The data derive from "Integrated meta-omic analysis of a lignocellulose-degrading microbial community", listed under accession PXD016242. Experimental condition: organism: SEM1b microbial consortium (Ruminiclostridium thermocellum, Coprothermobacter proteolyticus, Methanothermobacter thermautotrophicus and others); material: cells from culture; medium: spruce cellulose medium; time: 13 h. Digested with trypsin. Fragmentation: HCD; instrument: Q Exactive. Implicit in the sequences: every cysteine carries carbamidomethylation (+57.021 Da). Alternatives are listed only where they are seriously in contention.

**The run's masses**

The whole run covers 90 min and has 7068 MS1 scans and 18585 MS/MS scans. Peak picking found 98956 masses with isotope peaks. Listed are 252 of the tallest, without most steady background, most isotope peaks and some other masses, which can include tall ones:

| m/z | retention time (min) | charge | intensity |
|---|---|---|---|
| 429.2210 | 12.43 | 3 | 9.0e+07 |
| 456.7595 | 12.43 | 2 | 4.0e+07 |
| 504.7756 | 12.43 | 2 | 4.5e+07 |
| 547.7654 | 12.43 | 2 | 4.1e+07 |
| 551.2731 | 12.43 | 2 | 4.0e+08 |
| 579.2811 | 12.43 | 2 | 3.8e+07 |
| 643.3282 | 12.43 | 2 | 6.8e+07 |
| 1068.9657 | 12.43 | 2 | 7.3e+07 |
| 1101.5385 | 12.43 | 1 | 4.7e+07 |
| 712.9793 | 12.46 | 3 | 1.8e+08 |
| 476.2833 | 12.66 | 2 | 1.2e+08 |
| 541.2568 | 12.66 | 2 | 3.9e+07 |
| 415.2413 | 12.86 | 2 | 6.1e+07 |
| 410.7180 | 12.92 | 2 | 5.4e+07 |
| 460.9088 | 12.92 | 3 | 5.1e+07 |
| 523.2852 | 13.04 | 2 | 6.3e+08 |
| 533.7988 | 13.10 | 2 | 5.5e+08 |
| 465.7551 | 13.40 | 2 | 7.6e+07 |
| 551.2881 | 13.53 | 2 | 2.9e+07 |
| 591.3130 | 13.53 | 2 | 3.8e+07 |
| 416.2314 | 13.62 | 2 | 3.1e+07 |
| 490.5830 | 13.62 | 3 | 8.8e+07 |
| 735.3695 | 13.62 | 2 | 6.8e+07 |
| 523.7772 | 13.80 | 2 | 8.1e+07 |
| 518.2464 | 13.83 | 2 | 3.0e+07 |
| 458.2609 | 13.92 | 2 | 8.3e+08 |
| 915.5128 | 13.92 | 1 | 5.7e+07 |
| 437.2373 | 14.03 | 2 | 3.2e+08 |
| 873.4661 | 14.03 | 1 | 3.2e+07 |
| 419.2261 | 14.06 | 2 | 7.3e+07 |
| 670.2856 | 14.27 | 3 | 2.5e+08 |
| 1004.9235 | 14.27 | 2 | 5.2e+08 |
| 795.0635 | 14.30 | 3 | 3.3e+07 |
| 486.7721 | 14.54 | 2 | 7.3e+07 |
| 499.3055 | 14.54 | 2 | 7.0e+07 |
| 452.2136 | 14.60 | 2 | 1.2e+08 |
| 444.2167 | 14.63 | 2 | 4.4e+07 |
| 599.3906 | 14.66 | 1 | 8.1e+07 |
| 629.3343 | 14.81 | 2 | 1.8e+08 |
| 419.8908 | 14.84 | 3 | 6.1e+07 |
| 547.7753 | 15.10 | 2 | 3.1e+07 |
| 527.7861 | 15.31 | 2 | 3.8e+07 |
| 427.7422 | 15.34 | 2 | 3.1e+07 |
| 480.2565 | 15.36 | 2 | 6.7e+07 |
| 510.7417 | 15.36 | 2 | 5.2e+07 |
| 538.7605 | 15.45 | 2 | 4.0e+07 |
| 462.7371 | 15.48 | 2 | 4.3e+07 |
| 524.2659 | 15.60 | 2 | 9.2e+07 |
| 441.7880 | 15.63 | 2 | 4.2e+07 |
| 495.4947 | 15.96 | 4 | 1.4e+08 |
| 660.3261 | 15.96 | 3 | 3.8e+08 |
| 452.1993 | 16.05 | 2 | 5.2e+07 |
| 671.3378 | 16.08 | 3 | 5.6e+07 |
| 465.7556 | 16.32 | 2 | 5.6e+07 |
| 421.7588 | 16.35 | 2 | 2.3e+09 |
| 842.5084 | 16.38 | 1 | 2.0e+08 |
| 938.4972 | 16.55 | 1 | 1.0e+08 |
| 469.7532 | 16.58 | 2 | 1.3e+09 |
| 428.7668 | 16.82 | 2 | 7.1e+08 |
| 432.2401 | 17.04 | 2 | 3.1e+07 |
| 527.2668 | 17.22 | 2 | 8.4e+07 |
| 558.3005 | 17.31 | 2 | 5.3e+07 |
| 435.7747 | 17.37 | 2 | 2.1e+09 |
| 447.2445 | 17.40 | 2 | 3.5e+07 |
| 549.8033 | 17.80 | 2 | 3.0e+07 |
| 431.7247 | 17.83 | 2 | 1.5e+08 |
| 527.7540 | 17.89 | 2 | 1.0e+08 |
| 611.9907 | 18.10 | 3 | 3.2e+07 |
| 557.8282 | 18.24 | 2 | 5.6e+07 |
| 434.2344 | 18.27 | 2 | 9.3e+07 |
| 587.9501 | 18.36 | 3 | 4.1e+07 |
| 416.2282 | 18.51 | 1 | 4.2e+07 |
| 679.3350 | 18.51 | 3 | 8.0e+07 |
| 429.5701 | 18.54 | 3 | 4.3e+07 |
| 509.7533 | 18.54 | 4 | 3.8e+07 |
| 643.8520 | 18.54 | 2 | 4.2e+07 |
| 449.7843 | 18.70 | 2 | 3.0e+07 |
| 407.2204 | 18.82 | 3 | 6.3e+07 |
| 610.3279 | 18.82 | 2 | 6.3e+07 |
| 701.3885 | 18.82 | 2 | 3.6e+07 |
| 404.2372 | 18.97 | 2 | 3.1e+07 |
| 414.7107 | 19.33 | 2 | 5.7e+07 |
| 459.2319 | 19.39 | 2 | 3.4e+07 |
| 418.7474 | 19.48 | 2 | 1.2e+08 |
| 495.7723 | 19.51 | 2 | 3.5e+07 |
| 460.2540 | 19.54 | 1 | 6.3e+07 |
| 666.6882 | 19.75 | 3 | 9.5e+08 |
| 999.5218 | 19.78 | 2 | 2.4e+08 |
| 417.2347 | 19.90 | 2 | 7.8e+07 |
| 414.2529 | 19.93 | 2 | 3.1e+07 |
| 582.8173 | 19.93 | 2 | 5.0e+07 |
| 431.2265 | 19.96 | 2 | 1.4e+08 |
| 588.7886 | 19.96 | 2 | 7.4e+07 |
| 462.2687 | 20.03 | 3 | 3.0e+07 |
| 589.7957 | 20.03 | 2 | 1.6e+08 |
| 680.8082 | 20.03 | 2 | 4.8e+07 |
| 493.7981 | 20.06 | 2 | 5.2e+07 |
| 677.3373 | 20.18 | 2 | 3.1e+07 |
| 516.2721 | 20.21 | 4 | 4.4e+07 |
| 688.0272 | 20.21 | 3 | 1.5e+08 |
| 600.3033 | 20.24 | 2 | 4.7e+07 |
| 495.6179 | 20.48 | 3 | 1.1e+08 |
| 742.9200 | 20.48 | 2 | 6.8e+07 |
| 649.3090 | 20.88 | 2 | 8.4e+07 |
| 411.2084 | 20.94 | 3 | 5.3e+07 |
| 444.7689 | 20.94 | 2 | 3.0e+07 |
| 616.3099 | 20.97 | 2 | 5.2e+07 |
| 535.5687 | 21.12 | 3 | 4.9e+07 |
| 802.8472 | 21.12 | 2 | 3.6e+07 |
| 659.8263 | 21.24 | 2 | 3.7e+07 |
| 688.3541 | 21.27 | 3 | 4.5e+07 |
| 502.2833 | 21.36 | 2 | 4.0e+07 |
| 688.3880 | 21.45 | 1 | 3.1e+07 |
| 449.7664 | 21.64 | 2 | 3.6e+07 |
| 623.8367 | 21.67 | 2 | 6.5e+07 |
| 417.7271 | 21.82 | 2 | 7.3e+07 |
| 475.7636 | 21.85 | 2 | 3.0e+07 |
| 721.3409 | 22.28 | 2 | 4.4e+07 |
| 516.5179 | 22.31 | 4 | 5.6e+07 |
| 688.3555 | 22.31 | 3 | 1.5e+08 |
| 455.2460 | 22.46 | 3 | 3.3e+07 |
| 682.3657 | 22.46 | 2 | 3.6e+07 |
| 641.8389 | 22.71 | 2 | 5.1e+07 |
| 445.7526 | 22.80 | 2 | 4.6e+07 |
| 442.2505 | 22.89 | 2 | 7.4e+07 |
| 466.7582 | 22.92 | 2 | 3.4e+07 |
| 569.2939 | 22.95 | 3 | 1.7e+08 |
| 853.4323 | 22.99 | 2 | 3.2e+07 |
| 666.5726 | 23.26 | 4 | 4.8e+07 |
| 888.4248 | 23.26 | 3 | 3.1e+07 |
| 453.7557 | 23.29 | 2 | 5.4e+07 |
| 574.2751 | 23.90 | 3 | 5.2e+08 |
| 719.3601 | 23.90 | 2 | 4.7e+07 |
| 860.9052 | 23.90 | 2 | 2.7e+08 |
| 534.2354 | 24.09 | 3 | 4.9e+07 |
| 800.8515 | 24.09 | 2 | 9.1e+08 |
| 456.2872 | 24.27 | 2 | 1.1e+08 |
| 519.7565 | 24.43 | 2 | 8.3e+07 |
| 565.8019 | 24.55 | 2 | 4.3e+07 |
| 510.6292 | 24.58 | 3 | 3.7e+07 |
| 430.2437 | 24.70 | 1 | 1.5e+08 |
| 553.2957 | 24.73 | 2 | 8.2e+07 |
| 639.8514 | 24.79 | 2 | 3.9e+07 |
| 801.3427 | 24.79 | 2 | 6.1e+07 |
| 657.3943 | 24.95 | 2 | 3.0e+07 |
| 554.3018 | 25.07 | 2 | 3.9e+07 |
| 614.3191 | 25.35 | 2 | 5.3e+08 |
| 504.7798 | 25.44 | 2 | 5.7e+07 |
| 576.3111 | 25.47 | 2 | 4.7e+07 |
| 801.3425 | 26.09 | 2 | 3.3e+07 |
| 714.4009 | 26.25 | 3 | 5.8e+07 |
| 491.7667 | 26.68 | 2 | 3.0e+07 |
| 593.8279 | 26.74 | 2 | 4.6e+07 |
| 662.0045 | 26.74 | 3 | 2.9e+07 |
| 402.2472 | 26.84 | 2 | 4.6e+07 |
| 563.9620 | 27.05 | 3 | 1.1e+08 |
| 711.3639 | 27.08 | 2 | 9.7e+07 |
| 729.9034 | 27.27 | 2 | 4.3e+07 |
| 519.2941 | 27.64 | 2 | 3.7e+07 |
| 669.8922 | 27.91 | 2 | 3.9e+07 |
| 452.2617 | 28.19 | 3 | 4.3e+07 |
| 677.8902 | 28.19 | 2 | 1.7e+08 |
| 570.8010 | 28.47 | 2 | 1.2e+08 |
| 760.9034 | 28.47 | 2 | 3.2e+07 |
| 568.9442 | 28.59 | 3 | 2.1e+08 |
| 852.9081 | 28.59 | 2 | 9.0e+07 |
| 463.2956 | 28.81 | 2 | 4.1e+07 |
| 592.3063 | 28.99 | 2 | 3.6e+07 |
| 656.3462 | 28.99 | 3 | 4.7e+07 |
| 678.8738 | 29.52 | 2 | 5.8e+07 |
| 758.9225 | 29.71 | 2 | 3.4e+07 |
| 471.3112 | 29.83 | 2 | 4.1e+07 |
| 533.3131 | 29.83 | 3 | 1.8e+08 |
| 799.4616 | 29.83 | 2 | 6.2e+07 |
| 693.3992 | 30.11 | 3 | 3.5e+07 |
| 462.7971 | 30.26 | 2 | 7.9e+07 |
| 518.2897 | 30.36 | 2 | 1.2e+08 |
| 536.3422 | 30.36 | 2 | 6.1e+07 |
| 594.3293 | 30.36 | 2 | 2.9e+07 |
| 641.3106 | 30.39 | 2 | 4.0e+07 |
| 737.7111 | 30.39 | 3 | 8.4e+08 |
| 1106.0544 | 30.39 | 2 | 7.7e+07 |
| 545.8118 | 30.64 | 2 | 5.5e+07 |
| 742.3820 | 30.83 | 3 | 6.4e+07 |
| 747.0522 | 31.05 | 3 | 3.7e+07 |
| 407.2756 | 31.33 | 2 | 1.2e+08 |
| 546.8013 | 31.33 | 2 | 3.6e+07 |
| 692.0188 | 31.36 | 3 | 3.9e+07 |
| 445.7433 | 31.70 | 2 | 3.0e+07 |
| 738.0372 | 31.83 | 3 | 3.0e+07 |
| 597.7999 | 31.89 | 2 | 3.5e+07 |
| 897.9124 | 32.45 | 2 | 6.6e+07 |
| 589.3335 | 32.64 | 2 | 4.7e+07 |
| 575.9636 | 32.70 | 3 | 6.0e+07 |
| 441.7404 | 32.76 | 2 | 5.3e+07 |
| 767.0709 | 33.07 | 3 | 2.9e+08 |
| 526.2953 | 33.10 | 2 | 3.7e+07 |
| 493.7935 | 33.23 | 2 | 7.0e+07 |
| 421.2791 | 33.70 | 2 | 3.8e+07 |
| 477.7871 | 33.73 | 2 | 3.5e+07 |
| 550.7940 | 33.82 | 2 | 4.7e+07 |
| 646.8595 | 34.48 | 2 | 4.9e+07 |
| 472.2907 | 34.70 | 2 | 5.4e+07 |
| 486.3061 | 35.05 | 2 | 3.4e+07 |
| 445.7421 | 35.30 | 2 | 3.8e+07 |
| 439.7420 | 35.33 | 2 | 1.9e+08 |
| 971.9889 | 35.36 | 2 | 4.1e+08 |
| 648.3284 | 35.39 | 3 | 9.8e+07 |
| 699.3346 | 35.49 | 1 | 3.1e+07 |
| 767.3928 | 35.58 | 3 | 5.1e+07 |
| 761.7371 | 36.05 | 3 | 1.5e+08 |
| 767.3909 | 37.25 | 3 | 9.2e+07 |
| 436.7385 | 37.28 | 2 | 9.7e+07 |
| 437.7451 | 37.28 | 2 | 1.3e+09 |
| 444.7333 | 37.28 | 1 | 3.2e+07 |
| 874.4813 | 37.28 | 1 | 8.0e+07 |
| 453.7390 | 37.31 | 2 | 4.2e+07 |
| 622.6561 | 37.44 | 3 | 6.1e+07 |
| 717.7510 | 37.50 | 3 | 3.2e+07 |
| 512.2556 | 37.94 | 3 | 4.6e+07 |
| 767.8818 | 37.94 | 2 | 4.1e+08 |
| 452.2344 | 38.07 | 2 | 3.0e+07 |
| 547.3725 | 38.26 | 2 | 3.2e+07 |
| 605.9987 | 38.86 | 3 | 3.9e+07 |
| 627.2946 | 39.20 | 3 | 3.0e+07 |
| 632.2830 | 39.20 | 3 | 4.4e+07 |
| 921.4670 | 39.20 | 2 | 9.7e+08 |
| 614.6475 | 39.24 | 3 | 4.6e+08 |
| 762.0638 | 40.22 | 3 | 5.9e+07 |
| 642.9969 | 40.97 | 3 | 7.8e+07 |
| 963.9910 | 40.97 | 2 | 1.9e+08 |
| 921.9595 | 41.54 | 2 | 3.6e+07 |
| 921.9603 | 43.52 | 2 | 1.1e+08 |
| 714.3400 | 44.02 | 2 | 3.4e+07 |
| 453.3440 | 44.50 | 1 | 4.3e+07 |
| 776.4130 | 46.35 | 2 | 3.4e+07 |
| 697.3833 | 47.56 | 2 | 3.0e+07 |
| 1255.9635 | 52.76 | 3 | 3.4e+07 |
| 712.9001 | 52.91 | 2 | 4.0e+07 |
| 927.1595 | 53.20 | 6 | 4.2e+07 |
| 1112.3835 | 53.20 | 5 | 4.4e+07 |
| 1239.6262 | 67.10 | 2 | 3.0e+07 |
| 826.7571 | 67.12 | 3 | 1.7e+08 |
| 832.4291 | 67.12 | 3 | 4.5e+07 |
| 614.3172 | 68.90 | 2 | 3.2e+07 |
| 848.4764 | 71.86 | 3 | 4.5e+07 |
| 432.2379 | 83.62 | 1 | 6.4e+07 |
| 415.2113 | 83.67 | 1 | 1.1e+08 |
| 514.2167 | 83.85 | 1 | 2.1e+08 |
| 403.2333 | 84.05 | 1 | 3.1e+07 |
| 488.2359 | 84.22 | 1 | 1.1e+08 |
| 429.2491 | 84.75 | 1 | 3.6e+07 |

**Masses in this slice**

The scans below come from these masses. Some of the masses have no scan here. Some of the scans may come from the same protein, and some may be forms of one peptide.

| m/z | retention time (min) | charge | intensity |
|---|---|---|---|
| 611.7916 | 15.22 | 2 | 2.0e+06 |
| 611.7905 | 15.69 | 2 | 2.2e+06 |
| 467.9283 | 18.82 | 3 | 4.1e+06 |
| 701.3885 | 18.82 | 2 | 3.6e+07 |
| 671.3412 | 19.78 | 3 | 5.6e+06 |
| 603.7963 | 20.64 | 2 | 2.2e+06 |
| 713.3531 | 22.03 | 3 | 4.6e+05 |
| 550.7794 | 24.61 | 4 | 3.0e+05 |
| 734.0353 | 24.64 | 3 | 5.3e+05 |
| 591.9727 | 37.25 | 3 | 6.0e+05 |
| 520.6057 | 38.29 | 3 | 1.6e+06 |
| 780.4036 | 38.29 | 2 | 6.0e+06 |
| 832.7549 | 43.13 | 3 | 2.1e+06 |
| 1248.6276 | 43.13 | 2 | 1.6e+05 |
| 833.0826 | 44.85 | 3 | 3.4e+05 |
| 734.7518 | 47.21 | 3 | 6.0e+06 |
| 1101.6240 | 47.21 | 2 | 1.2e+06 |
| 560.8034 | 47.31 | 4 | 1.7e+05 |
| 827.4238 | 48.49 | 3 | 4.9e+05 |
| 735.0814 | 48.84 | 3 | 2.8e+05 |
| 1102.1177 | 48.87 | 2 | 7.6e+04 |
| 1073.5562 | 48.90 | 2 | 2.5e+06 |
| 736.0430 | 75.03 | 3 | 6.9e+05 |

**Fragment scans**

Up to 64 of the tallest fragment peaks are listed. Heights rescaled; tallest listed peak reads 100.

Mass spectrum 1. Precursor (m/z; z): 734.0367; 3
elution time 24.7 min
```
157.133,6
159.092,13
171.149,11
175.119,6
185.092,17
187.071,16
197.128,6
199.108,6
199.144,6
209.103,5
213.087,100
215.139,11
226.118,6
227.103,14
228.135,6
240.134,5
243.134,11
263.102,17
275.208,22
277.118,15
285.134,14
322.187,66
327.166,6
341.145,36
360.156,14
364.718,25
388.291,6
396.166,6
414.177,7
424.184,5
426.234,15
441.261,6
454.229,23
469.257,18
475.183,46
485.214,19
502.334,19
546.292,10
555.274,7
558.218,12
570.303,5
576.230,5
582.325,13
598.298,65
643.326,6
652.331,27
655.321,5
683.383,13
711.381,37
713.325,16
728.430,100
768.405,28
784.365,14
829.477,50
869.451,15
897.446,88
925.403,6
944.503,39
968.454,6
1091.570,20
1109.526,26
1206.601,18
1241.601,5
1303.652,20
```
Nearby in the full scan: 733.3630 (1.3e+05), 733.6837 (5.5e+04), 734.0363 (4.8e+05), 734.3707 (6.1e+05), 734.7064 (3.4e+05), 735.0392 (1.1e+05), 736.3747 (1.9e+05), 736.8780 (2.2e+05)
Labelled peaks: 275.208 = y2 +KK, 388.291 = y3 +I, 502.334 = y4 +N, 728.430 = y6 +PE, 364.718 = y6^2, 829.477 = y7 +T, 944.503 = y8 +D, 1091.570 = y9 +F, 546.292 = y9^2, 1206.601 = y10 +D, 1303.652 = y11 +P, 652.331 = y11^2, 322.187 = b3 +IAH, 469.257 = b4 +F, 598.298 = b5 +E, 711.381 = b6 +I, 768.405 = b7 +G, 897.446 = b8 +E, 1109.526 = b10 +PD, 643.326 = y11-18^2, 157.133 = a2, 441.261 = a4, 570.303 = a5, 683.383 = a6, 869.451 = a8, 185.092 = int PD-28, 187.071 = int GE, 199.108 = int TP, 209.103 = int AH, 213.087 = int PD, 215.139 = int EI-28, 227.103 = int EP, 228.135 = int NI, 243.134 = int EI, 263.102 = int DF, 277.118 = int FE, 285.134 = int HF, 341.145 = int PEN, 360.156 = int PDF, 396.166 = int HFE-18, 414.177 = int HFE, 454.229 = int PENI, 475.183 = int PDFD, 485.214 = int AHFE, 576.230 = int PDFDT, 582.325 = int PENIK
Shortlist:
  IAHFEIGEPDFDTPENIKK	almost certain
Protein: Aminotransferase (COPRO5265_1194, B5Y9Q5, Coprothermobacter proteolyticus)

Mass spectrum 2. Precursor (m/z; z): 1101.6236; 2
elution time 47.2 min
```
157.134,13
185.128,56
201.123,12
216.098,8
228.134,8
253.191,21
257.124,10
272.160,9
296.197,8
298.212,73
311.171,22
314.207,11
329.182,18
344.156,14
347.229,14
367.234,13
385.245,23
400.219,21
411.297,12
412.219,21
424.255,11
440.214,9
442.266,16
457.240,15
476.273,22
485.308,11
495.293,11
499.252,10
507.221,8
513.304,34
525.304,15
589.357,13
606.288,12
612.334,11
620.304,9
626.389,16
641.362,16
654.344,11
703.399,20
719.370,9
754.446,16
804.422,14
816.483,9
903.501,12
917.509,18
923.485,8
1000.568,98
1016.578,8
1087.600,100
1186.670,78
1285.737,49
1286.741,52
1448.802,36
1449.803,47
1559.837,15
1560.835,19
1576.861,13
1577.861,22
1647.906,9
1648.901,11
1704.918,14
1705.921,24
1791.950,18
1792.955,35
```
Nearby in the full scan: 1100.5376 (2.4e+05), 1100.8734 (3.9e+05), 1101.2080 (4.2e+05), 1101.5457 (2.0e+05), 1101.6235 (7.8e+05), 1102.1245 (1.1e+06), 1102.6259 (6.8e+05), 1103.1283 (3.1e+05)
Labelled peaks: 347.229 = y3 +TVK, 476.273 = y4 +E, 589.357 = y5 +L, 703.399 = y6 +N, 816.483 = y7 +L, 1000.568 = y9 +PS, 1087.600 = y10 +S, 1186.670 = y11 +V, 1285.737 = y12 +V, 1448.802 = y13 +Y, 1576.861 = y14 +Q, 1647.906 = y15 +A, 1704.918 = y16 +G, 1791.950 = y17 +S, 185.128 = b2 +IA, 298.212 = b3 +I, 411.297 = b4 +L, 626.389 = b7 +SGA, 754.446 = b8 +Q, 917.509 = b9 +Y, 1016.578 = b10 +V, 1559.837 = y14-17, 157.134 = a2, 201.123 = int LS, 216.098 = int SGA, 228.134 = int LN, 257.124 = int GAQ, 296.197 = int ILS-18, 314.207 = int ILS, 329.182 = int LSGA, 344.156 = int SGAQ, 385.245 = int AILS, 412.219 = int PSLN, 525.304 = int PSLNL, 654.344 = int PSLNLE, 1286.741 = y12 M+1, 1449.803 = y13 M+1, 1560.835 = y14-17 M+1, 1577.861 = y14 M+1, 1648.901 = y15 M+1, 1705.921 = y16 M+1, 1792.955 = y17 M+1
Shortlist:
  IAILSGAQYVVSPSLNLETVK	almost certain
Protein: KHG/KDPG aldolase KdgA (kdgA, L7VID9, Thermoclostridium stercorarium)

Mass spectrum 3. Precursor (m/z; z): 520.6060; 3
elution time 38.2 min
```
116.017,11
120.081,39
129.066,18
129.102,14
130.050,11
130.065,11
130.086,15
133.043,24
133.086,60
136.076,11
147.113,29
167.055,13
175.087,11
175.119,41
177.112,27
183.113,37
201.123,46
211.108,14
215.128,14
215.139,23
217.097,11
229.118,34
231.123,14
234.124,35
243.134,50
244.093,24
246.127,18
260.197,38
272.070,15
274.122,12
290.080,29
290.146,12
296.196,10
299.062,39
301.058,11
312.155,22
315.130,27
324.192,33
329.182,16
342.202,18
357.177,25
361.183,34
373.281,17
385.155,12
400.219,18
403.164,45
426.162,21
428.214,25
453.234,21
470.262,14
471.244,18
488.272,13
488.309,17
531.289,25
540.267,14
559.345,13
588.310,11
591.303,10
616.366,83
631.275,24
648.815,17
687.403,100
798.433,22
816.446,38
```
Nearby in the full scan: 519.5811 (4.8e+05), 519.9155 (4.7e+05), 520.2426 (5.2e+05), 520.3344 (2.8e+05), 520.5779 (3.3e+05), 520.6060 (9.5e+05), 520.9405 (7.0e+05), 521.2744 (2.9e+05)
Labelled peaks: 147.113 = y1 +K, 260.197 = y2 +I, 373.281 = y3 +I, 488.309 = y4 +D, 559.345 = y5 +A, 616.366 = y6 +G, 687.403 = y7 +A, 816.446 = y8 +E, 243.134 = b2 +E(me)V, 342.202 = b3 +V, 471.244 = b4 +E, 631.275 = b5 +C, 129.102 = y1-18, 130.086 = y1-17, 798.433 = y8-18, 324.192 = b3-18, 453.234 = b4-18, 215.139 = a2, 244.093 = int GAD, 315.130 = int AGAD, 357.177 = int GADI, 385.155 = int ECL-18, 403.164 = int ECL, 133.043 = Imm-C(cam)
Shortlist:
  E(me)VVECLEAGADIIK	more likely than not
  EVVE(me)CLEAGADIIK	less likely
Protein: KHG/KDPG aldolase KdgA (kdgA, L7VID9, Thermoclostridium stercorarium), if the peptide is right

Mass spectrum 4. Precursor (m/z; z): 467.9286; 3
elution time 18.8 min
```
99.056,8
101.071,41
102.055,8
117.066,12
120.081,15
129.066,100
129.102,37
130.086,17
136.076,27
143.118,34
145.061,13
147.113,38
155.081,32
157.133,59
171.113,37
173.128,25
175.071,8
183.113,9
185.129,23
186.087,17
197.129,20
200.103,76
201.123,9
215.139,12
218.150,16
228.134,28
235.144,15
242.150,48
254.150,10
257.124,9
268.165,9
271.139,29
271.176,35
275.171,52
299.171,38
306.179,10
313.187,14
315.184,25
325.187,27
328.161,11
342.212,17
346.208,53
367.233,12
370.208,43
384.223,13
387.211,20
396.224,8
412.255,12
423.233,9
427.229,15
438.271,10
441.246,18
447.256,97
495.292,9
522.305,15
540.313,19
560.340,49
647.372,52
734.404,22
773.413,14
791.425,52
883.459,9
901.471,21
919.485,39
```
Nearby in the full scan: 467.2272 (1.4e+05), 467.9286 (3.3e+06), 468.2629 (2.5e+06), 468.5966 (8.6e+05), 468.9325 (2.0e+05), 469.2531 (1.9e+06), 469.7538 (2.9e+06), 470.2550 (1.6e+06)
Labelled peaks: 147.113 = y1 +K, 218.150 = y2 +A, 275.171 = y3 +G, 346.208 = y4 +A, 447.256 = y5 +T, 560.340 = y6 +L, 647.372 = y7 +S, 734.404 = y8 +S, 791.425 = y9 +G, 919.485 = y11 +GA, 129.066 = b2 +AG, 200.103 = b3 +A, 299.171 = b4 +V, 370.208 = b5 +A, 540.313 = b7 +LG, 129.102 = y1-18, 130.086 = y1-17, 201.123 = y2-17, 315.184 = y7-18^2, 773.413 = y9-18, 387.211 = y9-18^2, 901.471 = y11-18, 522.305 = b7-18, 101.071 = a2, 271.176 = a4, 342.212 = a5, 117.066 = int GS-28, 143.118 = int AV-28, 145.061 = int GS, 157.133 = int AL-28, 171.113 = int AV, 175.071 = int SS, 185.129 = int AL, 186.087 = int GAG, 197.129 = int LT-18, 215.139 = int LT, 228.134 = int GAV, 242.150 = int AVA, 313.187 = int ALGA
Shortlist:
  AGAVALGAGSSLTAGAK	almost certain
Protein: KHG/KDPG aldolase KdgA (kdgA, L7VID9, Thermoclostridium stercorarium)

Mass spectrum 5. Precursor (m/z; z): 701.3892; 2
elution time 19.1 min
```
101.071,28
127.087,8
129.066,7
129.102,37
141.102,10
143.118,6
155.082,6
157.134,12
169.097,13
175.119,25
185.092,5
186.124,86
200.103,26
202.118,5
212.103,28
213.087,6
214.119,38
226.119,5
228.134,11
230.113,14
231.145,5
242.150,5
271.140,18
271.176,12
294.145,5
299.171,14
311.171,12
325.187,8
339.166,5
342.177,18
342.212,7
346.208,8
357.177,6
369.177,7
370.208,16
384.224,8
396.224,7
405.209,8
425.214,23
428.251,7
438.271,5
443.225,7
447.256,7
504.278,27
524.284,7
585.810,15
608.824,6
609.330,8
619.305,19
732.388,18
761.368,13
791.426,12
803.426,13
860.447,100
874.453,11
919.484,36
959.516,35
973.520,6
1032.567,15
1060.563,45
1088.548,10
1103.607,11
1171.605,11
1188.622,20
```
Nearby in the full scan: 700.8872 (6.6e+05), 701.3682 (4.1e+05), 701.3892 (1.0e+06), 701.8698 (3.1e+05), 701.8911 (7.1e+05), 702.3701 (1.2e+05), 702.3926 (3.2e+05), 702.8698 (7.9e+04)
Same neutral mass as scan 4, in a different charge state and at about the same time. The peaks in common include that scan's b2, b3, b4, b5, y4, y5, y9 and y11.
Labelled peaks: 346.208 = y4, 447.256 = y5 +T, 791.426 = y9, 919.484 = y11 +GA, 1032.567 = y12 +L, 1103.607 = y13 +A, 129.066 = b2 +AG, 200.103 = b3 +A, 299.171 = b4 +V, 370.208 = b5 +A, 129.102 = y1-18, 101.071 = a2, 271.176 = a4, 342.212 = a5
Shortlist:
  AGAVALGAGSSLTAGAK	almost certain
Protein: KHG/KDPG aldolase KdgA (kdgA, L7VID9, Thermoclostridium stercorarium)
Another precursor seems to contribute: NVQTVGAIDVTER, 2+, precursor 701.37. Ions: 175.119 = y1, 214.119 = b2, 342.177 = b3, 405.209 = y3, 443.225 = b4, 504.278 = y4, 619.305 = y5, 732.388 = y6, 803.426 = y7, 860.447 = y8, 959.516 = y9, 1060.563 = y10, 1188.622 = y11

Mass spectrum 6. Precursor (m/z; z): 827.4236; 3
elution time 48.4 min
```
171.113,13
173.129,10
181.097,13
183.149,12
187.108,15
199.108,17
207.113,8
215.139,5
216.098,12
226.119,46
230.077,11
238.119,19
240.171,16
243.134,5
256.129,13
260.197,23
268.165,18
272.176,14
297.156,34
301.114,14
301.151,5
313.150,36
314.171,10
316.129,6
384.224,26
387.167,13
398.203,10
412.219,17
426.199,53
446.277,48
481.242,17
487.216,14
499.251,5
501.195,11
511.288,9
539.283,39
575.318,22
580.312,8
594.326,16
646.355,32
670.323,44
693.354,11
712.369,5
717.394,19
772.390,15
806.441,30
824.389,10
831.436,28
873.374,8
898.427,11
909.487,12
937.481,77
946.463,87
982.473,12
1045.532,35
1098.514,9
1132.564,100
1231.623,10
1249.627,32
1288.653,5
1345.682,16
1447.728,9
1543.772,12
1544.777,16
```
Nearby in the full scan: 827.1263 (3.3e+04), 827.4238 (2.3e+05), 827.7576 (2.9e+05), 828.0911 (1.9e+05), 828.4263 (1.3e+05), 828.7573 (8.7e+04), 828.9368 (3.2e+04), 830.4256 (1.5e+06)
Labelled peaks: 260.197 = y2 +IK, 446.277 = y3 +W, 575.318 = y4 +E, 646.355 = y5 +A, 717.394 = y6 +A, 831.436 = y7 +N, 946.463 = y8 +D, 1045.532 = y9 +V, 1132.564 = y10 +S, 1231.623 = y11 +V, 1288.653 = y12 +G, 1345.682 = y13 +G, 1543.772 = y15 +PT, 772.390 = y15^2, 268.165 = b3 +GPI, 693.354 = b7, 806.441 = b8 +L, 937.481 = b9 +M, 1249.627 = b13, 240.171 = a3, 909.487 = a9, 171.113 = int PT-28, 181.097 = int PT-18, 187.108 = int VS, 199.108 = int PT, 215.139 = int EL-28, 216.098 = int TGG, 226.119 = int PQ, 230.077 = int DN, 238.119 = int PTG-18, 243.134 = int EL, 256.129 = int PTG, 297.156 = int PQA, 301.114 = int DNA, 301.151 = int GGVS, 313.150 = int PTGG, 314.171 = int AEL, 316.129 = int EW, 387.167 = int AEW, 412.219 = int PTGGV, 426.199 = int PQAE, 499.251 = int PTGGVS, 539.283 = int PQAEL, 670.323 = int PQAELM, 1544.777 = y15 M+1
Shortlist:
  GPIPQAELMPTGGVSVDNAAEWIK	almost certain
Protein: KHG/KDPG aldolase KdgA (kdgA, L7VID9, Thermoclostridium stercorarium)

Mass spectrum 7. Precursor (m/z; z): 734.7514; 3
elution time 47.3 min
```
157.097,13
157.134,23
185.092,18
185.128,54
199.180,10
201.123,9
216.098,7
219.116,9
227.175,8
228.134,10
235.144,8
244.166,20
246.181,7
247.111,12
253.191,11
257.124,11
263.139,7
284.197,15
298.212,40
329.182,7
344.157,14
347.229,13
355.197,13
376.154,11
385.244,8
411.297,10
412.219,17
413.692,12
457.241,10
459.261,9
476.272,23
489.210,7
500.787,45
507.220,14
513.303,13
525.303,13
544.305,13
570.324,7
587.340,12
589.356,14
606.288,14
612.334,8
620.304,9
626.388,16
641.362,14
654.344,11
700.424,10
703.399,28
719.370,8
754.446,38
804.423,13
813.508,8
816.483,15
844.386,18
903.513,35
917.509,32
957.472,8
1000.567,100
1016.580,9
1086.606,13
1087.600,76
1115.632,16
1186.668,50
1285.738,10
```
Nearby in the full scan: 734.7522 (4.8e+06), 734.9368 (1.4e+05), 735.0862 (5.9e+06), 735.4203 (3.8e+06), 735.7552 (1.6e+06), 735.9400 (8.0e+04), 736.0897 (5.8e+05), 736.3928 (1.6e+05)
Same neutral mass as scan 2, in a different charge state and at about the same time. Recurring here: that scan's y4, y5, y6, y7, y9, y10, y11 and y12.
Labelled peaks: 246.181 = y2 +VK, 347.229 = y3 +T, 476.272 = y4 +E, 589.356 = y5 +L, 703.399 = y6 +N, 816.483 = y7 +L, 903.513 = y8 +S, 1000.567 = y9 +P, 500.787 = y9^2, 1087.600 = y10 +S, 544.305 = y10^2, 1186.668 = y11 +V, 1285.738 = y12 +V, 185.128 = b2 +IA, 298.212 = b3 +I, 411.297 = b4 +L, 626.388 = b7 +SGA, 754.446 = b8 +Q, 917.509 = b9 +Y, 1016.580 = b10 +V, 157.134 = a2, 157.097 = int SP-28, 185.092 = int SP, 199.180 = int IL-28, 201.123 = int LS, 216.098 = int SGA, 227.175 = int IL, 228.134 = int LN, 235.144 = int YV-28, 257.124 = int GAQ, 263.139 = int YV, 329.182 = int LSGA, 344.157 = int SGAQ, 385.244 = int AILS, 412.219 = int PSLN, 525.303 = int PSLNL, 654.344 = int PSLNLE
Shortlist:
  IAILSGAQYVVSPSLNLETVK	almost certain
Protein: KHG/KDPG aldolase KdgA (kdgA, L7VID9, Thermoclostridium stercorarium)

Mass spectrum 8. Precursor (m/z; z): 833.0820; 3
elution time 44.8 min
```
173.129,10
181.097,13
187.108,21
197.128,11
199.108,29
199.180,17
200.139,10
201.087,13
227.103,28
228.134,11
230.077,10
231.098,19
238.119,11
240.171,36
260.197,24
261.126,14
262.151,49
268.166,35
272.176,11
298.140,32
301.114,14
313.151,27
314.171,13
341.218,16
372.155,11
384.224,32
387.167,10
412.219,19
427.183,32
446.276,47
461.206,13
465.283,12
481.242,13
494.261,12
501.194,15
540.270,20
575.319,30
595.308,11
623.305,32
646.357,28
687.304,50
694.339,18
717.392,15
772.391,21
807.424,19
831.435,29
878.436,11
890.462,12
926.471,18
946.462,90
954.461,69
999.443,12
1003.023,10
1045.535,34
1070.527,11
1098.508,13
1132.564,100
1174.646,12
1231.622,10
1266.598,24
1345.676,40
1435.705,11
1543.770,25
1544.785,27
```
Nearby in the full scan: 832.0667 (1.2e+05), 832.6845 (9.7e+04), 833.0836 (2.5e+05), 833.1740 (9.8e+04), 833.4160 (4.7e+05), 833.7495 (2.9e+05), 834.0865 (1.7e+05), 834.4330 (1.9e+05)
Against scan 6, the neutral mass is about 16.98 Da heavier. Shared peaks include scan 6's y7, y8, y9, y10, y11, y13, y15 and y15^2. Shifted by that mass: scan 6's b9 to 954.461, b13 to 1266.598.
Labelled peaks: 260.197 = y2 +IK, 446.276 = y3 +W, 575.319 = y4 +E, 646.357 = y5 +A, 717.392 = y6 +A, 831.435 = y7 +N, 946.462 = y8 +D, 1045.535 = y9 +V, 1132.564 = y10 +S, 1231.622 = y11 +V, 1345.676 = y13 +GG, 1543.770 = y15 +PT, 772.391 = y15^2, 268.166 = b3 +GPI, 494.261 = b5 +PQ(deam), 694.339 = b7 +AE, 807.424 = b8 +L, 954.461 = b9 +M(ox), 1266.598 = b13, 890.462 = b9-64, 240.171 = a3, 926.471 = a9, 181.097 = int PT-18, 187.108 = int VS, 199.108 = int PT, 201.087 = int Q(deam)A, 227.103 = int PQ(deam), 230.077 = int DN, 261.126 = int LM(ox), 298.140 = int PQ(deam)A, 301.114 = int DNA, 313.151 = int PTGG, 314.171 = int AEL, 387.167 = int AEW, 412.219 = int PTGGV, 427.183 = int PQ(deam)AE, 461.206 = int AELM(ox), 540.270 = int PQ(deam)AEL, 687.304 = int PQ(deam)AELM(ox), 1544.785 = y15 M+1
Shortlist:
  GPIPQ(deam)AELM(ox)PTGGVSVDNAAEWIK	highly likely
Protein: KHG/KDPG aldolase KdgA (kdgA, L7VID9, Thermoclostridium stercorarium)

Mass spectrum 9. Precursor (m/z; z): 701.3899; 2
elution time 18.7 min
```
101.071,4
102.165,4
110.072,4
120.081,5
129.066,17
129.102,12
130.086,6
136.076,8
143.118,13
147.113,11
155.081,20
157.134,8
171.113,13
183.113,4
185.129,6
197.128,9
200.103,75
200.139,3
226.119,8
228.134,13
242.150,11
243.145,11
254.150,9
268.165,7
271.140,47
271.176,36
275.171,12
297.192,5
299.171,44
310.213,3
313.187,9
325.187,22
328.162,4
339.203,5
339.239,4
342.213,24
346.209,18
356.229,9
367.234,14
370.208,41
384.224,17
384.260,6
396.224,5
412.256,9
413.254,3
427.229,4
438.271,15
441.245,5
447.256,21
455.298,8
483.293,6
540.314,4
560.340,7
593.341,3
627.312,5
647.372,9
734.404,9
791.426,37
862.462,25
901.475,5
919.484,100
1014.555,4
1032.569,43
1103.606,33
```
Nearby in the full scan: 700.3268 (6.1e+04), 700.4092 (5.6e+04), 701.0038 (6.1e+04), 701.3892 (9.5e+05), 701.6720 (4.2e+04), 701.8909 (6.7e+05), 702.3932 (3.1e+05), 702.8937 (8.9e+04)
Same neutral mass as scan 4, in a different charge state and at about the same time. Recurring here: that scan's y3, y4, y5, y6, y7, y8, y9 and y11.
Labelled peaks: 147.113 = y1 +K, 275.171 = y3 +GA, 346.209 = y4 +A, 447.256 = y5 +T, 560.340 = y6 +L, 647.372 = y7 +S, 734.404 = y8 +S, 791.426 = y9 +G, 862.462 = y10 +A, 919.484 = y11 +G, 1032.569 = y12 +L, 1103.606 = y13 +A, 129.066 = b2 +AG, 200.103 = b3 +A, 299.171 = b4 +V, 370.208 = b5 +A, 483.293 = b6 +L, 540.314 = b7 +G, 129.102 = y1-18, 130.086 = y1-17, 200.139 = y2-18, 901.475 = y11-18, 1014.555 = y12-18, 593.341 = b8-18, 101.071 = a2, 271.176 = a4, 342.213 = a5, 455.298 = a6, 143.118 = int AV-28, 157.134 = int AL-28, 171.113 = int AV, 185.129 = int AL, 228.134 = int GAV, 242.150 = int AVA, 313.187 = int ALGA
Shortlist:
  AGAVALGAGSSLTAGAK	almost certain
Protein: KHG/KDPG aldolase KdgA (kdgA, L7VID9, Thermoclostridium stercorarium)

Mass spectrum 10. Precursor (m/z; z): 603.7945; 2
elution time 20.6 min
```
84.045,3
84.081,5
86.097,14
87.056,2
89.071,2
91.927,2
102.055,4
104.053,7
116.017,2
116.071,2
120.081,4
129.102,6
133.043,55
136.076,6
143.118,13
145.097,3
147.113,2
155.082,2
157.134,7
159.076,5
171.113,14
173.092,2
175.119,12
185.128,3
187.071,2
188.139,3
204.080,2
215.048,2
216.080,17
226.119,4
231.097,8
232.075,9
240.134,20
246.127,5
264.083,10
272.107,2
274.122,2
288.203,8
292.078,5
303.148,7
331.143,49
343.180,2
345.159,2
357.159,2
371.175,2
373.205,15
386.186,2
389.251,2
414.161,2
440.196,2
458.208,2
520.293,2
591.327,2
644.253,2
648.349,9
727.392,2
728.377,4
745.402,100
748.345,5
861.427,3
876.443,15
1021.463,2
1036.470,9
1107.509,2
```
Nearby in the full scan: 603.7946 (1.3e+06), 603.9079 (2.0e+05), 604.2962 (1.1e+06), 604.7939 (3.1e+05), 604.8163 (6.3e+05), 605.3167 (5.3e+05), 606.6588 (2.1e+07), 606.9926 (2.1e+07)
Labelled peaks: 175.119 = y1 +R, 288.203 = y2 +I, 389.251 = y3 +T, 520.293 = y4 +M, 591.327 = y5 +A, 648.349 = y6 +G, 745.402 = y7 +P, 373.205 = y7^2, 876.443 = y8 +M, 1036.470 = y9 +C, 1107.509 = y10 +A, 171.113 = b2 +VA, 331.143 = b3 +C, 727.392 = y7-18, 728.377 = y7-17, 143.118 = a2, 303.148 = a3, 155.082 = int PG, 204.080 = int AC-28, 226.119 = int PGA, 232.075 = int AC, 264.083 = int CM-28, 292.078 = int CM, 357.159 = int MPGA, 458.208 = int PGAMT, 86.097 = Imm-L/I, 104.053 = Imm-M, 133.043 = Imm-C(cam)
Shortlist:
  VACMPGAMTIR	almost certain
Protein: KHG/KDPG aldolase KdgA (kdgA, L7VID9, Thermoclostridium stercorarium)

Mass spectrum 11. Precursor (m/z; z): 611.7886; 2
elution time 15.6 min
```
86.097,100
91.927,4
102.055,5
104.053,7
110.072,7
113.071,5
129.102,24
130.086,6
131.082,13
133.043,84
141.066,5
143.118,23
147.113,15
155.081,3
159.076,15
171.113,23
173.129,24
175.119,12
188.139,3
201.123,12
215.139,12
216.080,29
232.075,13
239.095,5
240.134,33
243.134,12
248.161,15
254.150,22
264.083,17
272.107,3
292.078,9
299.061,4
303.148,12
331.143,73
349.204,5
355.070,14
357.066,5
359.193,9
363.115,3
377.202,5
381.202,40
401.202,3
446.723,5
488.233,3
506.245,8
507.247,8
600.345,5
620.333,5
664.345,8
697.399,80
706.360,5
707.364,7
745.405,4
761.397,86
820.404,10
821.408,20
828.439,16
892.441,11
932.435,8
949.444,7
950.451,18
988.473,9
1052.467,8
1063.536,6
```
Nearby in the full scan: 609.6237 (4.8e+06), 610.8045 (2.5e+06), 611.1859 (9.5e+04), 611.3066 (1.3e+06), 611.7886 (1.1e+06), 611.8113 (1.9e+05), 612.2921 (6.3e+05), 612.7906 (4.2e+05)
Relative to scan 10, the neutral mass is about 15.99 Da heavier. Recurring here: scan 10's b2, b3 and y1. Moved by the same mass, divided by the ion's charge: that scan's y6 to 664.345, y7 to 761.397, y7^2 to 381.202, y8 to 892.441, y9 to 1052.467.
Labelled peaks: 175.119 = y1 +R, 664.345 = y6, 761.397 = y7 +P, 381.202 = y7^2, 892.441 = y8 +M, 446.723 = y8^2, 1052.467 = y9 +C, 171.113 = b2 +VA, 331.143 = b3 +C, 600.345 = y6-64, 697.399 = y7-64, 349.204 = y7-64^2, 828.439 = y8-64, 988.473 = y9-64, 143.118 = a2, 303.148 = a3, 363.115 = int ACM, 86.097 = Imm-L/I, 104.053 = Imm-M, 133.043 = Imm-C(cam)
Shortlist:
  VACMPGAM(ox)TIR	highly likely
Protein: KHG/KDPG aldolase KdgA (kdgA, L7VID9, Thermoclostridium stercorarium)

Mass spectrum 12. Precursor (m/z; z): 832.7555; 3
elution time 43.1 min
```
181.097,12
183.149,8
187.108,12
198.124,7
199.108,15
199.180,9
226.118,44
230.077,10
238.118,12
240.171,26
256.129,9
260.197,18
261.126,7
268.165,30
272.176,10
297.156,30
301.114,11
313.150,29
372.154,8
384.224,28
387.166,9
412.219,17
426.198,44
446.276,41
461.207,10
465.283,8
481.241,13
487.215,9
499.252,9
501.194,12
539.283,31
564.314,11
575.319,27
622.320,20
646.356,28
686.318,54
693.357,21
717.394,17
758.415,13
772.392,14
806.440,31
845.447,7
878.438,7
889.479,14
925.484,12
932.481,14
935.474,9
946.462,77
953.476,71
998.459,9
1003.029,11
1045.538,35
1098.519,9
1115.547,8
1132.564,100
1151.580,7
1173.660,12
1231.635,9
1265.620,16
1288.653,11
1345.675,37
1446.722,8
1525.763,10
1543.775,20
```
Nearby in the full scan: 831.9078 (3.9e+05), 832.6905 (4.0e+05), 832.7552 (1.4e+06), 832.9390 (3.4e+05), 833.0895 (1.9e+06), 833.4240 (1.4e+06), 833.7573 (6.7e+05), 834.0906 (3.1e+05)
Compared with scan 8, this peptide measures about 0.98 Da lighter. Recurring here: scan 8's y6, y8, y9, y10, y11, y13, y15 and y15^2. Moved by the same mass: scan 8's b7 to 693.357, b8 to 806.440, b9 to 953.476, b13 to 1265.620.
Labelled peaks: 260.197 = y2 +IK, 446.276 = y3 +W, 575.319 = y4 +E, 646.356 = y5 +A, 717.394 = y6 +A, 946.462 = y8 +DN, 1045.538 = y9 +V, 1132.564 = y10 +S, 1231.635 = y11 +V, 1288.653 = y12 +G, 1345.675 = y13 +G, 1446.722 = y14 +T, 1543.775 = y15 +P, 772.392 = y15^2, 268.165 = b3 +GPI, 564.314 = b6 +PQA, 693.357 = b7 +E, 806.440 = b8 +L, 953.476 = b9 +M(ox), 1151.580 = b11 +PT, 1265.620 = b13 +GG, 1115.547 = y10-17, 1525.763 = y15-18, 889.479 = b9-64, 935.474 = b9-18, 240.171 = a3, 925.484 = a9, 181.097 = int PT-18, 187.108 = int VS, 198.124 = int PQ-28, 199.108 = int PT, 226.118 = int PQ, 230.077 = int DN, 238.118 = int PTG-18, 256.129 = int PTG, 261.126 = int LM(ox), 297.156 = int PQA, 301.114 = int DNA, 313.150 = int PTGG, 372.154 = int DNAA, 387.166 = int AEW, 412.219 = int PTGGV, 426.198 = int PQAE, 461.207 = int AELM(ox), 499.252 = int PTGGVS, 539.283 = int PQAEL, 686.318 = int PQAELM(ox)
Shortlist:
  GPIPQAELM(ox)PTGGVSVDNAAEWIK	almost certain
Protein: KHG/KDPG aldolase KdgA (kdgA, L7VID9, Thermoclostridium stercorarium)

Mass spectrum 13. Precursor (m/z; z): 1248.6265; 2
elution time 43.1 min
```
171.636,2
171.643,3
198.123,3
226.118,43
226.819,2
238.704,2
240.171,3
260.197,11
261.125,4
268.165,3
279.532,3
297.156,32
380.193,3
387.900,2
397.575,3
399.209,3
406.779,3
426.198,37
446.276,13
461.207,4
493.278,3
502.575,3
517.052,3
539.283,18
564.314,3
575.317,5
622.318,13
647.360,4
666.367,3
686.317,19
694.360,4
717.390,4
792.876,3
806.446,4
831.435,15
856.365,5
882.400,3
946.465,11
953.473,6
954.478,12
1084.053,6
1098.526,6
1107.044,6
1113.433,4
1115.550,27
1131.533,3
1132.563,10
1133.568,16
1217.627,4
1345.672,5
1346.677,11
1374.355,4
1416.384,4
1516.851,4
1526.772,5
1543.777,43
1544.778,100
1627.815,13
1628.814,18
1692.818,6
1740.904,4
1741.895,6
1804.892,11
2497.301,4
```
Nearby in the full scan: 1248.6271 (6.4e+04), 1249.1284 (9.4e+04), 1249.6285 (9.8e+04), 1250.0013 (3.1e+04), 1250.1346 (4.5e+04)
The same neutral mass as scan 12, in a different charge state and at about the same time. Recurring here: that scan's y2, y3, y4, y6, y8, y10, y13 and y15.
Labelled peaks: 260.197 = y2 +IK, 446.276 = y3 +W, 575.317 = y4 +E, 717.390 = y6 +AA, 831.435 = y7 +N, 946.465 = y8 +D, 1132.563 = y10 +SV, 1345.672 = y13 +GGV, 1543.777 = y15 +PT, 268.165 = b3 +GPI, 493.278 = b5 +PQ, 564.314 = b6 +A, 806.446 = b8 +EL, 953.473 = b9 +M(ox), 1133.568 = b11-18, 1346.677 = b14-18, 240.171 = a3, 297.156 = int PQA, 426.198 = int PQAE, 461.207 = int AELM(ox), 539.283 = int PQAEL, 686.317 = int PQAELM(ox)
Shortlist:
  GPIPQAELM(ox)PTGGVSVDNAAEWIK	almost certain
Protein: KHG/KDPG aldolase KdgA (kdgA, L7VID9, Thermoclostridium stercorarium)

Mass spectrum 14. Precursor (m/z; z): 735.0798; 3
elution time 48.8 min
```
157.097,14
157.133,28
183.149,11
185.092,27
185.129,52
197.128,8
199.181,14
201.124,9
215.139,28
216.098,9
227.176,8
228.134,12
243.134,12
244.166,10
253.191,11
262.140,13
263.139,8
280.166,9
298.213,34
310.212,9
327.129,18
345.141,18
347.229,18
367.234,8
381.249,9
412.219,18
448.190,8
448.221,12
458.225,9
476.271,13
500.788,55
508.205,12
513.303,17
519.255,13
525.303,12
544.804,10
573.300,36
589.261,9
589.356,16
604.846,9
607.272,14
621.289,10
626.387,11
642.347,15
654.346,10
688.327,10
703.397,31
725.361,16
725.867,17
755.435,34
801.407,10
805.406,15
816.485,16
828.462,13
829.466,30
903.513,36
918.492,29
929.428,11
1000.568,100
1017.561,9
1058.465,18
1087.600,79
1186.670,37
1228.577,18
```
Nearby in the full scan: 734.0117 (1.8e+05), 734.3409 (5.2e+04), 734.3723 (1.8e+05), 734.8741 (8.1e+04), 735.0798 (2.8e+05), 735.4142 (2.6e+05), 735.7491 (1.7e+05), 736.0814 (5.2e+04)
Relative to scan 2, the neutral mass is about 0.98 Da heavier. Shared peaks include scan 2's y3, y4, y5, y6, y7, y9, y10 and y11. Moved by the same mass: that scan's b8 to 755.435, b9 to 918.492, b10 to 1017.561.
Labelled peaks: 347.229 = y3 +TVK, 476.271 = y4 +E, 589.356 = y5 +L, 703.397 = y6 +N, 816.485 = y7 +L, 903.513 = y8 +S, 1000.568 = y9 +P, 500.788 = y9^2, 1087.600 = y10 +S, 1186.670 = y11 +V, 185.129 = b2 +IA, 298.213 = b3 +I, 626.387 = b7, 755.435 = b8 +Q(deam), 918.492 = b9 +Y, 1017.561 = b10 +V, 157.133 = a2, 157.097 = int SP-28, 185.092 = int SP, 199.181 = int IL-28, 201.124 = int LS, 215.139 = int LE-28, 216.098 = int SGA, 227.176 = int IL, 228.134 = int LN, 243.134 = int LE, 263.139 = int YV, 345.141 = int SGAQ(deam), 412.219 = int PSLN, 458.225 = int NLET, 525.303 = int PSLNL, 654.346 = int PSLNLE
Shortlist:
  IAILSGAQ(deam)YVVSPSLNLETVK	almost certain
Protein: KHG/KDPG aldolase KdgA (kdgA, L7VID9, Thermoclostridium stercorarium)

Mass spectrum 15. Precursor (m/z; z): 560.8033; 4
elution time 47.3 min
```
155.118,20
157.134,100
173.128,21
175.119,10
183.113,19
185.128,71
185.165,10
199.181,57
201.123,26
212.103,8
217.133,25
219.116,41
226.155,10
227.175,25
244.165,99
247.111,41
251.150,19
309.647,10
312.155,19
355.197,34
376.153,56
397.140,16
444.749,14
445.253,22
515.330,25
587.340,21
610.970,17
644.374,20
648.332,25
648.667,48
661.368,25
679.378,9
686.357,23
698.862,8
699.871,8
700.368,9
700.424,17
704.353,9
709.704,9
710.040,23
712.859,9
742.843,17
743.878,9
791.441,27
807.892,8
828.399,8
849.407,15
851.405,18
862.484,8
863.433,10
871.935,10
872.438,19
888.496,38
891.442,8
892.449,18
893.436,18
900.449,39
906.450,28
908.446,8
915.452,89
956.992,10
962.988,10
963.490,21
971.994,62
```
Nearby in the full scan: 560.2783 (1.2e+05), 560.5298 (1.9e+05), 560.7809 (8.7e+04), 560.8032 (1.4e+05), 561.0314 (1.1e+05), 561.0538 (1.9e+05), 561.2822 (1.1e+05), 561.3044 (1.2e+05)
Labelled peaks: none
Shortlist: unidentified

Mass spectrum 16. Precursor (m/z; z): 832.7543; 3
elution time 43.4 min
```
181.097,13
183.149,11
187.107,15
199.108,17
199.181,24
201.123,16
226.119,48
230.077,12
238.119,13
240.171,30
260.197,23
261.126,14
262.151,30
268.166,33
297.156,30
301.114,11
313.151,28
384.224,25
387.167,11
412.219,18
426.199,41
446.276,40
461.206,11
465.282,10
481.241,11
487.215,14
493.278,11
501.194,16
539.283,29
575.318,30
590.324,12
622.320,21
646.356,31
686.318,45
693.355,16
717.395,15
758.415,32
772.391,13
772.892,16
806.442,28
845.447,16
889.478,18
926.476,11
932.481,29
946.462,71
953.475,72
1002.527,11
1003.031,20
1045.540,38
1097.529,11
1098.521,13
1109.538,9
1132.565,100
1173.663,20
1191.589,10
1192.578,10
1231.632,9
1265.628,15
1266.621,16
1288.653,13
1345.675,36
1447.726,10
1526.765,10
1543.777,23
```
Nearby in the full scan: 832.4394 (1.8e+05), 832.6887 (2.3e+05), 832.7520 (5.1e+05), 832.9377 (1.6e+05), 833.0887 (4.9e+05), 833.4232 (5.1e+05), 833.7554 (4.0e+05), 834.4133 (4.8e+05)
The same neutral mass as scan 13, in a different charge state and at about the same time. Shared peaks include that scan's y2, y3, y4, y6, y8, y10, y13 and y15.
Labelled peaks: 260.197 = y2 +IK, 446.276 = y3 +W, 575.318 = y4 +E, 646.356 = y5 +A, 717.395 = y6 +A, 946.462 = y8 +DN, 1045.540 = y9 +V, 1132.565 = y10 +S, 1231.632 = y11 +V, 1288.653 = y12 +G, 1345.675 = y13 +G, 1543.777 = y15 +PT, 772.391 = y15^2, 268.166 = b3 +GPI, 493.278 = b5 +PQ, 693.355 = b7 +AE, 806.442 = b8 +L, 953.475 = b9 +M(ox), 1265.628 = b13, 889.478 = b9-64, 240.171 = a3, 465.282 = a5, 181.097 = int PT-18, 187.107 = int VS, 199.108 = int PT, 226.119 = int PQ, 230.077 = int DN, 261.126 = int LM(ox), 297.156 = int PQA, 301.114 = int DNA, 313.151 = int PTGG, 387.167 = int AEW, 412.219 = int PTGGV, 426.199 = int PQAE, 461.206 = int AELM(ox), 539.283 = int PQAEL, 686.318 = int PQAELM(ox), 772.892 = y15^2 M+1, 1266.621 = b13 M+1
Shortlist:
  GPIPQAELM(ox)PTGGVSVDNAAEWIK	almost certain
Protein: KHG/KDPG aldolase KdgA (kdgA, L7VID9, Thermoclostridium stercorarium)

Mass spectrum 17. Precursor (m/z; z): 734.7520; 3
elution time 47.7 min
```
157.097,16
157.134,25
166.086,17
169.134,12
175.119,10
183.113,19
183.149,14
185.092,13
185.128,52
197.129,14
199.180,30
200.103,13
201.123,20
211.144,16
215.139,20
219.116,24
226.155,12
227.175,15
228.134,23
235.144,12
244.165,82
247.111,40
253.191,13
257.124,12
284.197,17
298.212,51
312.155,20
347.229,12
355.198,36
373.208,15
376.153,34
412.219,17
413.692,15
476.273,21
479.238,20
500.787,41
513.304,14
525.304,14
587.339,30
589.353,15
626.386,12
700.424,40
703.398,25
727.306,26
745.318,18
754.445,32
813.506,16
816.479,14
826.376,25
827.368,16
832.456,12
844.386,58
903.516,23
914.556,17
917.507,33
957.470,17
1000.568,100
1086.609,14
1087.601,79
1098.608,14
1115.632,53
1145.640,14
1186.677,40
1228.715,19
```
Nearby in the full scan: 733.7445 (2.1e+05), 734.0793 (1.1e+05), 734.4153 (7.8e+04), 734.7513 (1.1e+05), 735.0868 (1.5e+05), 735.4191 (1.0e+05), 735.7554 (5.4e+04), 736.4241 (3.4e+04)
Same neutral mass as scan 2, in a different charge state and at about the same time. Recurring here: scan 2's y3, y4, y5, y6, y7, y9, y10 and y11.
Labelled peaks: 347.229 = y3 +TVK, 476.273 = y4 +E, 589.353 = y5 +L, 703.398 = y6 +N, 816.479 = y7 +L, 903.516 = y8 +S, 1000.568 = y9 +P, 500.787 = y9^2, 1087.601 = y10 +S, 1186.677 = y11 +V, 185.128 = b2 +IA, 298.212 = b3 +I, 626.386 = b7, 754.445 = b8 +Q, 917.507 = b9 +Y, 1098.608 = b11-17, 157.134 = a2, 257.124 = int GAQ, 412.219 = int PSLN, 525.304 = int PSLNL
Shortlist:
  IAILSGAQYVVSPSLNLETVK	almost certain
Protein: KHG/KDPG aldolase KdgA (kdgA, L7VID9, Thermoclostridium stercorarium)

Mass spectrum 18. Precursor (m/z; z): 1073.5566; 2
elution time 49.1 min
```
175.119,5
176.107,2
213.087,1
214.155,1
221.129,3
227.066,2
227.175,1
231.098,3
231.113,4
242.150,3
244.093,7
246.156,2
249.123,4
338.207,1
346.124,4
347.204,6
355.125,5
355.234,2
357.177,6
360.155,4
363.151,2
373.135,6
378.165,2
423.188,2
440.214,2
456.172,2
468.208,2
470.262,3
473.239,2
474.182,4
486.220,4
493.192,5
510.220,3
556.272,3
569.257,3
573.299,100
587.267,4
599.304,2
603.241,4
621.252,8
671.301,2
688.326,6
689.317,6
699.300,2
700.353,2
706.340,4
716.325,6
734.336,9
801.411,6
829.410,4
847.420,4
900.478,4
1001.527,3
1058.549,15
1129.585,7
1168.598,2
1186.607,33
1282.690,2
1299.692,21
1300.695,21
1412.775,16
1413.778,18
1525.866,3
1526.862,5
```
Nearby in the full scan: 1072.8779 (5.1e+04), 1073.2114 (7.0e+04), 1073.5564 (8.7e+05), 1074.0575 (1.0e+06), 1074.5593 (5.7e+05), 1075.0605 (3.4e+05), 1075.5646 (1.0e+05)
Labelled peaks: none
Shortlist: unknown

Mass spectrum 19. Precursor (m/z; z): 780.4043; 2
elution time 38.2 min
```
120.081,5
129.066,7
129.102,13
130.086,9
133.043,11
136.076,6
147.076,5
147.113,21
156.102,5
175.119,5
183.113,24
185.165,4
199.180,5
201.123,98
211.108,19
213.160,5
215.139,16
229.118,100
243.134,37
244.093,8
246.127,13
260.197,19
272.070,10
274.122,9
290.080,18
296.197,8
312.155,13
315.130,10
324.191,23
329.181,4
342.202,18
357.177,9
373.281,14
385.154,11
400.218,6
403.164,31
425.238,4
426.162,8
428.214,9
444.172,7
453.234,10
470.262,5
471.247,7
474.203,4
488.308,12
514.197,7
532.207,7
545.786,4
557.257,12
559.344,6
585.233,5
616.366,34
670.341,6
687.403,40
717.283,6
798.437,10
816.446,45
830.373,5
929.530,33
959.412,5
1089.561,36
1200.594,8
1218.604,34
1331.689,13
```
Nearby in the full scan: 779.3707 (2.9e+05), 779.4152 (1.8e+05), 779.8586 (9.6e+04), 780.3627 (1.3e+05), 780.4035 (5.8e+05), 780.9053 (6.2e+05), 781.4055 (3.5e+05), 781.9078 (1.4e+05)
Labelled peaks: none
Shortlist: unknown

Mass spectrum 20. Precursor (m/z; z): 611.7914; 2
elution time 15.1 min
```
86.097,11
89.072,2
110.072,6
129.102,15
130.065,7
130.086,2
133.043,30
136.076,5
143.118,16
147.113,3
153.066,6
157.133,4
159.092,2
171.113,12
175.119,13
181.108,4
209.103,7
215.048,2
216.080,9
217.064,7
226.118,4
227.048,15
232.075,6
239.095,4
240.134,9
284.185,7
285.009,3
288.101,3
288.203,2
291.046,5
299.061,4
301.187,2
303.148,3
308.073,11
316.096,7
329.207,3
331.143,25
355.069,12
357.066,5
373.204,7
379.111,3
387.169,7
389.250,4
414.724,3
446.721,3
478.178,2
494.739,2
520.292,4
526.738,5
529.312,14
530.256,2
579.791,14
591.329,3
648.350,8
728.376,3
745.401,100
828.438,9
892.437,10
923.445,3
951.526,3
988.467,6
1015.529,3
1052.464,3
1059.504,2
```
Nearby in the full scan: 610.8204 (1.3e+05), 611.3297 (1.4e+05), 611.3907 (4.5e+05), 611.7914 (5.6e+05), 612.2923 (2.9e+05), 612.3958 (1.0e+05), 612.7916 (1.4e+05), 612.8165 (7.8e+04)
The same precursor as scan 11 and at about the same time. A modification may sit on another residue here, which would move the fragments between the two sites. The peaks in common include scan 11's b2, b3, y1, y8, y8^2 and y9.
Labelled peaks: 175.119 = y1 +R, 288.203 = y2 +I, 389.250 = y3 +T, 520.292 = y4 +M, 591.329 = y5 +A, 648.350 = y6 +G, 745.401 = y7 +P, 373.204 = y7^2, 892.437 = y8 +M(ox), 446.721 = y8^2, 1052.464 = y9 +C, 526.738 = y9^2, 171.113 = b2 +VA, 331.143 = b3 +C, 478.178 = b4 +M(ox), 728.376 = y7-17, 828.438 = y8-64, 414.724 = y8-64^2, 988.467 = y9-64, 494.739 = y9-64^2, 1059.504 = y10-64, 143.118 = a2, 303.148 = a3, 579.791 = parent-64^2, 226.118 = int PGA, 232.075 = int AC, 308.073 = int CM(ox), 379.111 = int ACM(ox), 86.097 = Imm-L/I, 133.043 = Imm-C(cam)
Shortlist:
  VACM(ox)PGAMTIR	almost certain
Protein: KHG/KDPG aldolase KdgA (kdgA, L7VID9, Thermoclostridium stercorarium)

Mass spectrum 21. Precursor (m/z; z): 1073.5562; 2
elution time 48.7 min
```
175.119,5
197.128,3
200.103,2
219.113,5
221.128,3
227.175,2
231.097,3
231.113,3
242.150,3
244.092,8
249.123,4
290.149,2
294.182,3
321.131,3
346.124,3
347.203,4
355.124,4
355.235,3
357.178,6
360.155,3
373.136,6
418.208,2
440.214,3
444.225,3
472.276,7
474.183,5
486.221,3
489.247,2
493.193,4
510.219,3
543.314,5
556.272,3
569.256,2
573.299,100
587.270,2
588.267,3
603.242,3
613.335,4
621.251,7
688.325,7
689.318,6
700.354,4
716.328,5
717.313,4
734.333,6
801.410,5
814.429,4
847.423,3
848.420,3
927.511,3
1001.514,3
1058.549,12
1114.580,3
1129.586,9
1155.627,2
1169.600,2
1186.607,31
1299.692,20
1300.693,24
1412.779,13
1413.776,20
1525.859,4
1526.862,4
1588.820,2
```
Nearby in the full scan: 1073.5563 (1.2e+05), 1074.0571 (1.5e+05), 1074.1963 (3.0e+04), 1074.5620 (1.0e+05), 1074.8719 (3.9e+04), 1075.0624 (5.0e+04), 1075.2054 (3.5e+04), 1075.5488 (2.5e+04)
Labelled peaks: none
Shortlist: unidentified

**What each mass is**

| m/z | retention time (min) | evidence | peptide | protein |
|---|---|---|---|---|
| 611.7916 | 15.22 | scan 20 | VACM(ox)PGAMTIR | kdgA |
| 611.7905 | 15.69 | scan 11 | VACMPGAM(ox)TIR | kdgA |
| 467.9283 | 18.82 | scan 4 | AGAVALGAGSSLTAGAK | kdgA |
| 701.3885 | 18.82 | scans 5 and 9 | AGAVALGAGSSLTAGAK | kdgA |
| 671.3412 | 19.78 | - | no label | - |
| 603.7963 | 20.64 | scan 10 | VACMPGAMTIR | kdgA |
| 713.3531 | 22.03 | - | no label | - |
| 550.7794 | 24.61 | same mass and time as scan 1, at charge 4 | IAHFEIGEPDFDTPENIKK | Aminotransferase (B5Y9Q5) |
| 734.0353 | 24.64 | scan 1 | IAHFEIGEPDFDTPENIKK | Aminotransferase (B5Y9Q5) |
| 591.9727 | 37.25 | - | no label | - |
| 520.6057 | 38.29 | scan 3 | E(me)VVECLEAGADIIK (uncertain) | kdgA, if the peptide is right |
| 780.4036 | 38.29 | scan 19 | no label | - |
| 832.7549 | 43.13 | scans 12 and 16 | GPIPQAELM(ox)PTGGVSVDNAAEWIK | kdgA |
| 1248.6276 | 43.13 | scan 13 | GPIPQAELM(ox)PTGGVSVDNAAEWIK | kdgA |
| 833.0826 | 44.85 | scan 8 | GPIPQ(deam)AELM(ox)PTGGVSVDNAAEWIK | kdgA |
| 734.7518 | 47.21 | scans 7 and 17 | IAILSGAQYVVSPSLNLETVK | kdgA |
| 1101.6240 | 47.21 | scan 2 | IAILSGAQYVVSPSLNLETVK | kdgA |
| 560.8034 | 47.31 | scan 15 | no label | - |
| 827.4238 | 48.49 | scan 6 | GPIPQAELMPTGGVSVDNAAEWIK | kdgA |
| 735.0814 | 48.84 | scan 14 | IAILSGAQ(deam)YVVSPSLNLETVK | kdgA |
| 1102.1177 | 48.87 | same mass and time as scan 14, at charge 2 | IAILSGAQ(deam)YVVSPSLNLETVK | kdgA |
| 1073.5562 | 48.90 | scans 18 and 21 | no label | - |
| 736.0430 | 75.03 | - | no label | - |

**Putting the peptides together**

- Scans 2, 4, 5, 6, 7, 8, 9, 10, 11, 12, 13, 14, 16, 17 and 20: 4 peptides of KHG/KDPG aldolase KdgA (kdgA, L7VID9, Thermoclostridium stercorarium). These scans cover residues 82-102, 109-119 and 150-190 of its 214 residues. Scan 3 may belong here too.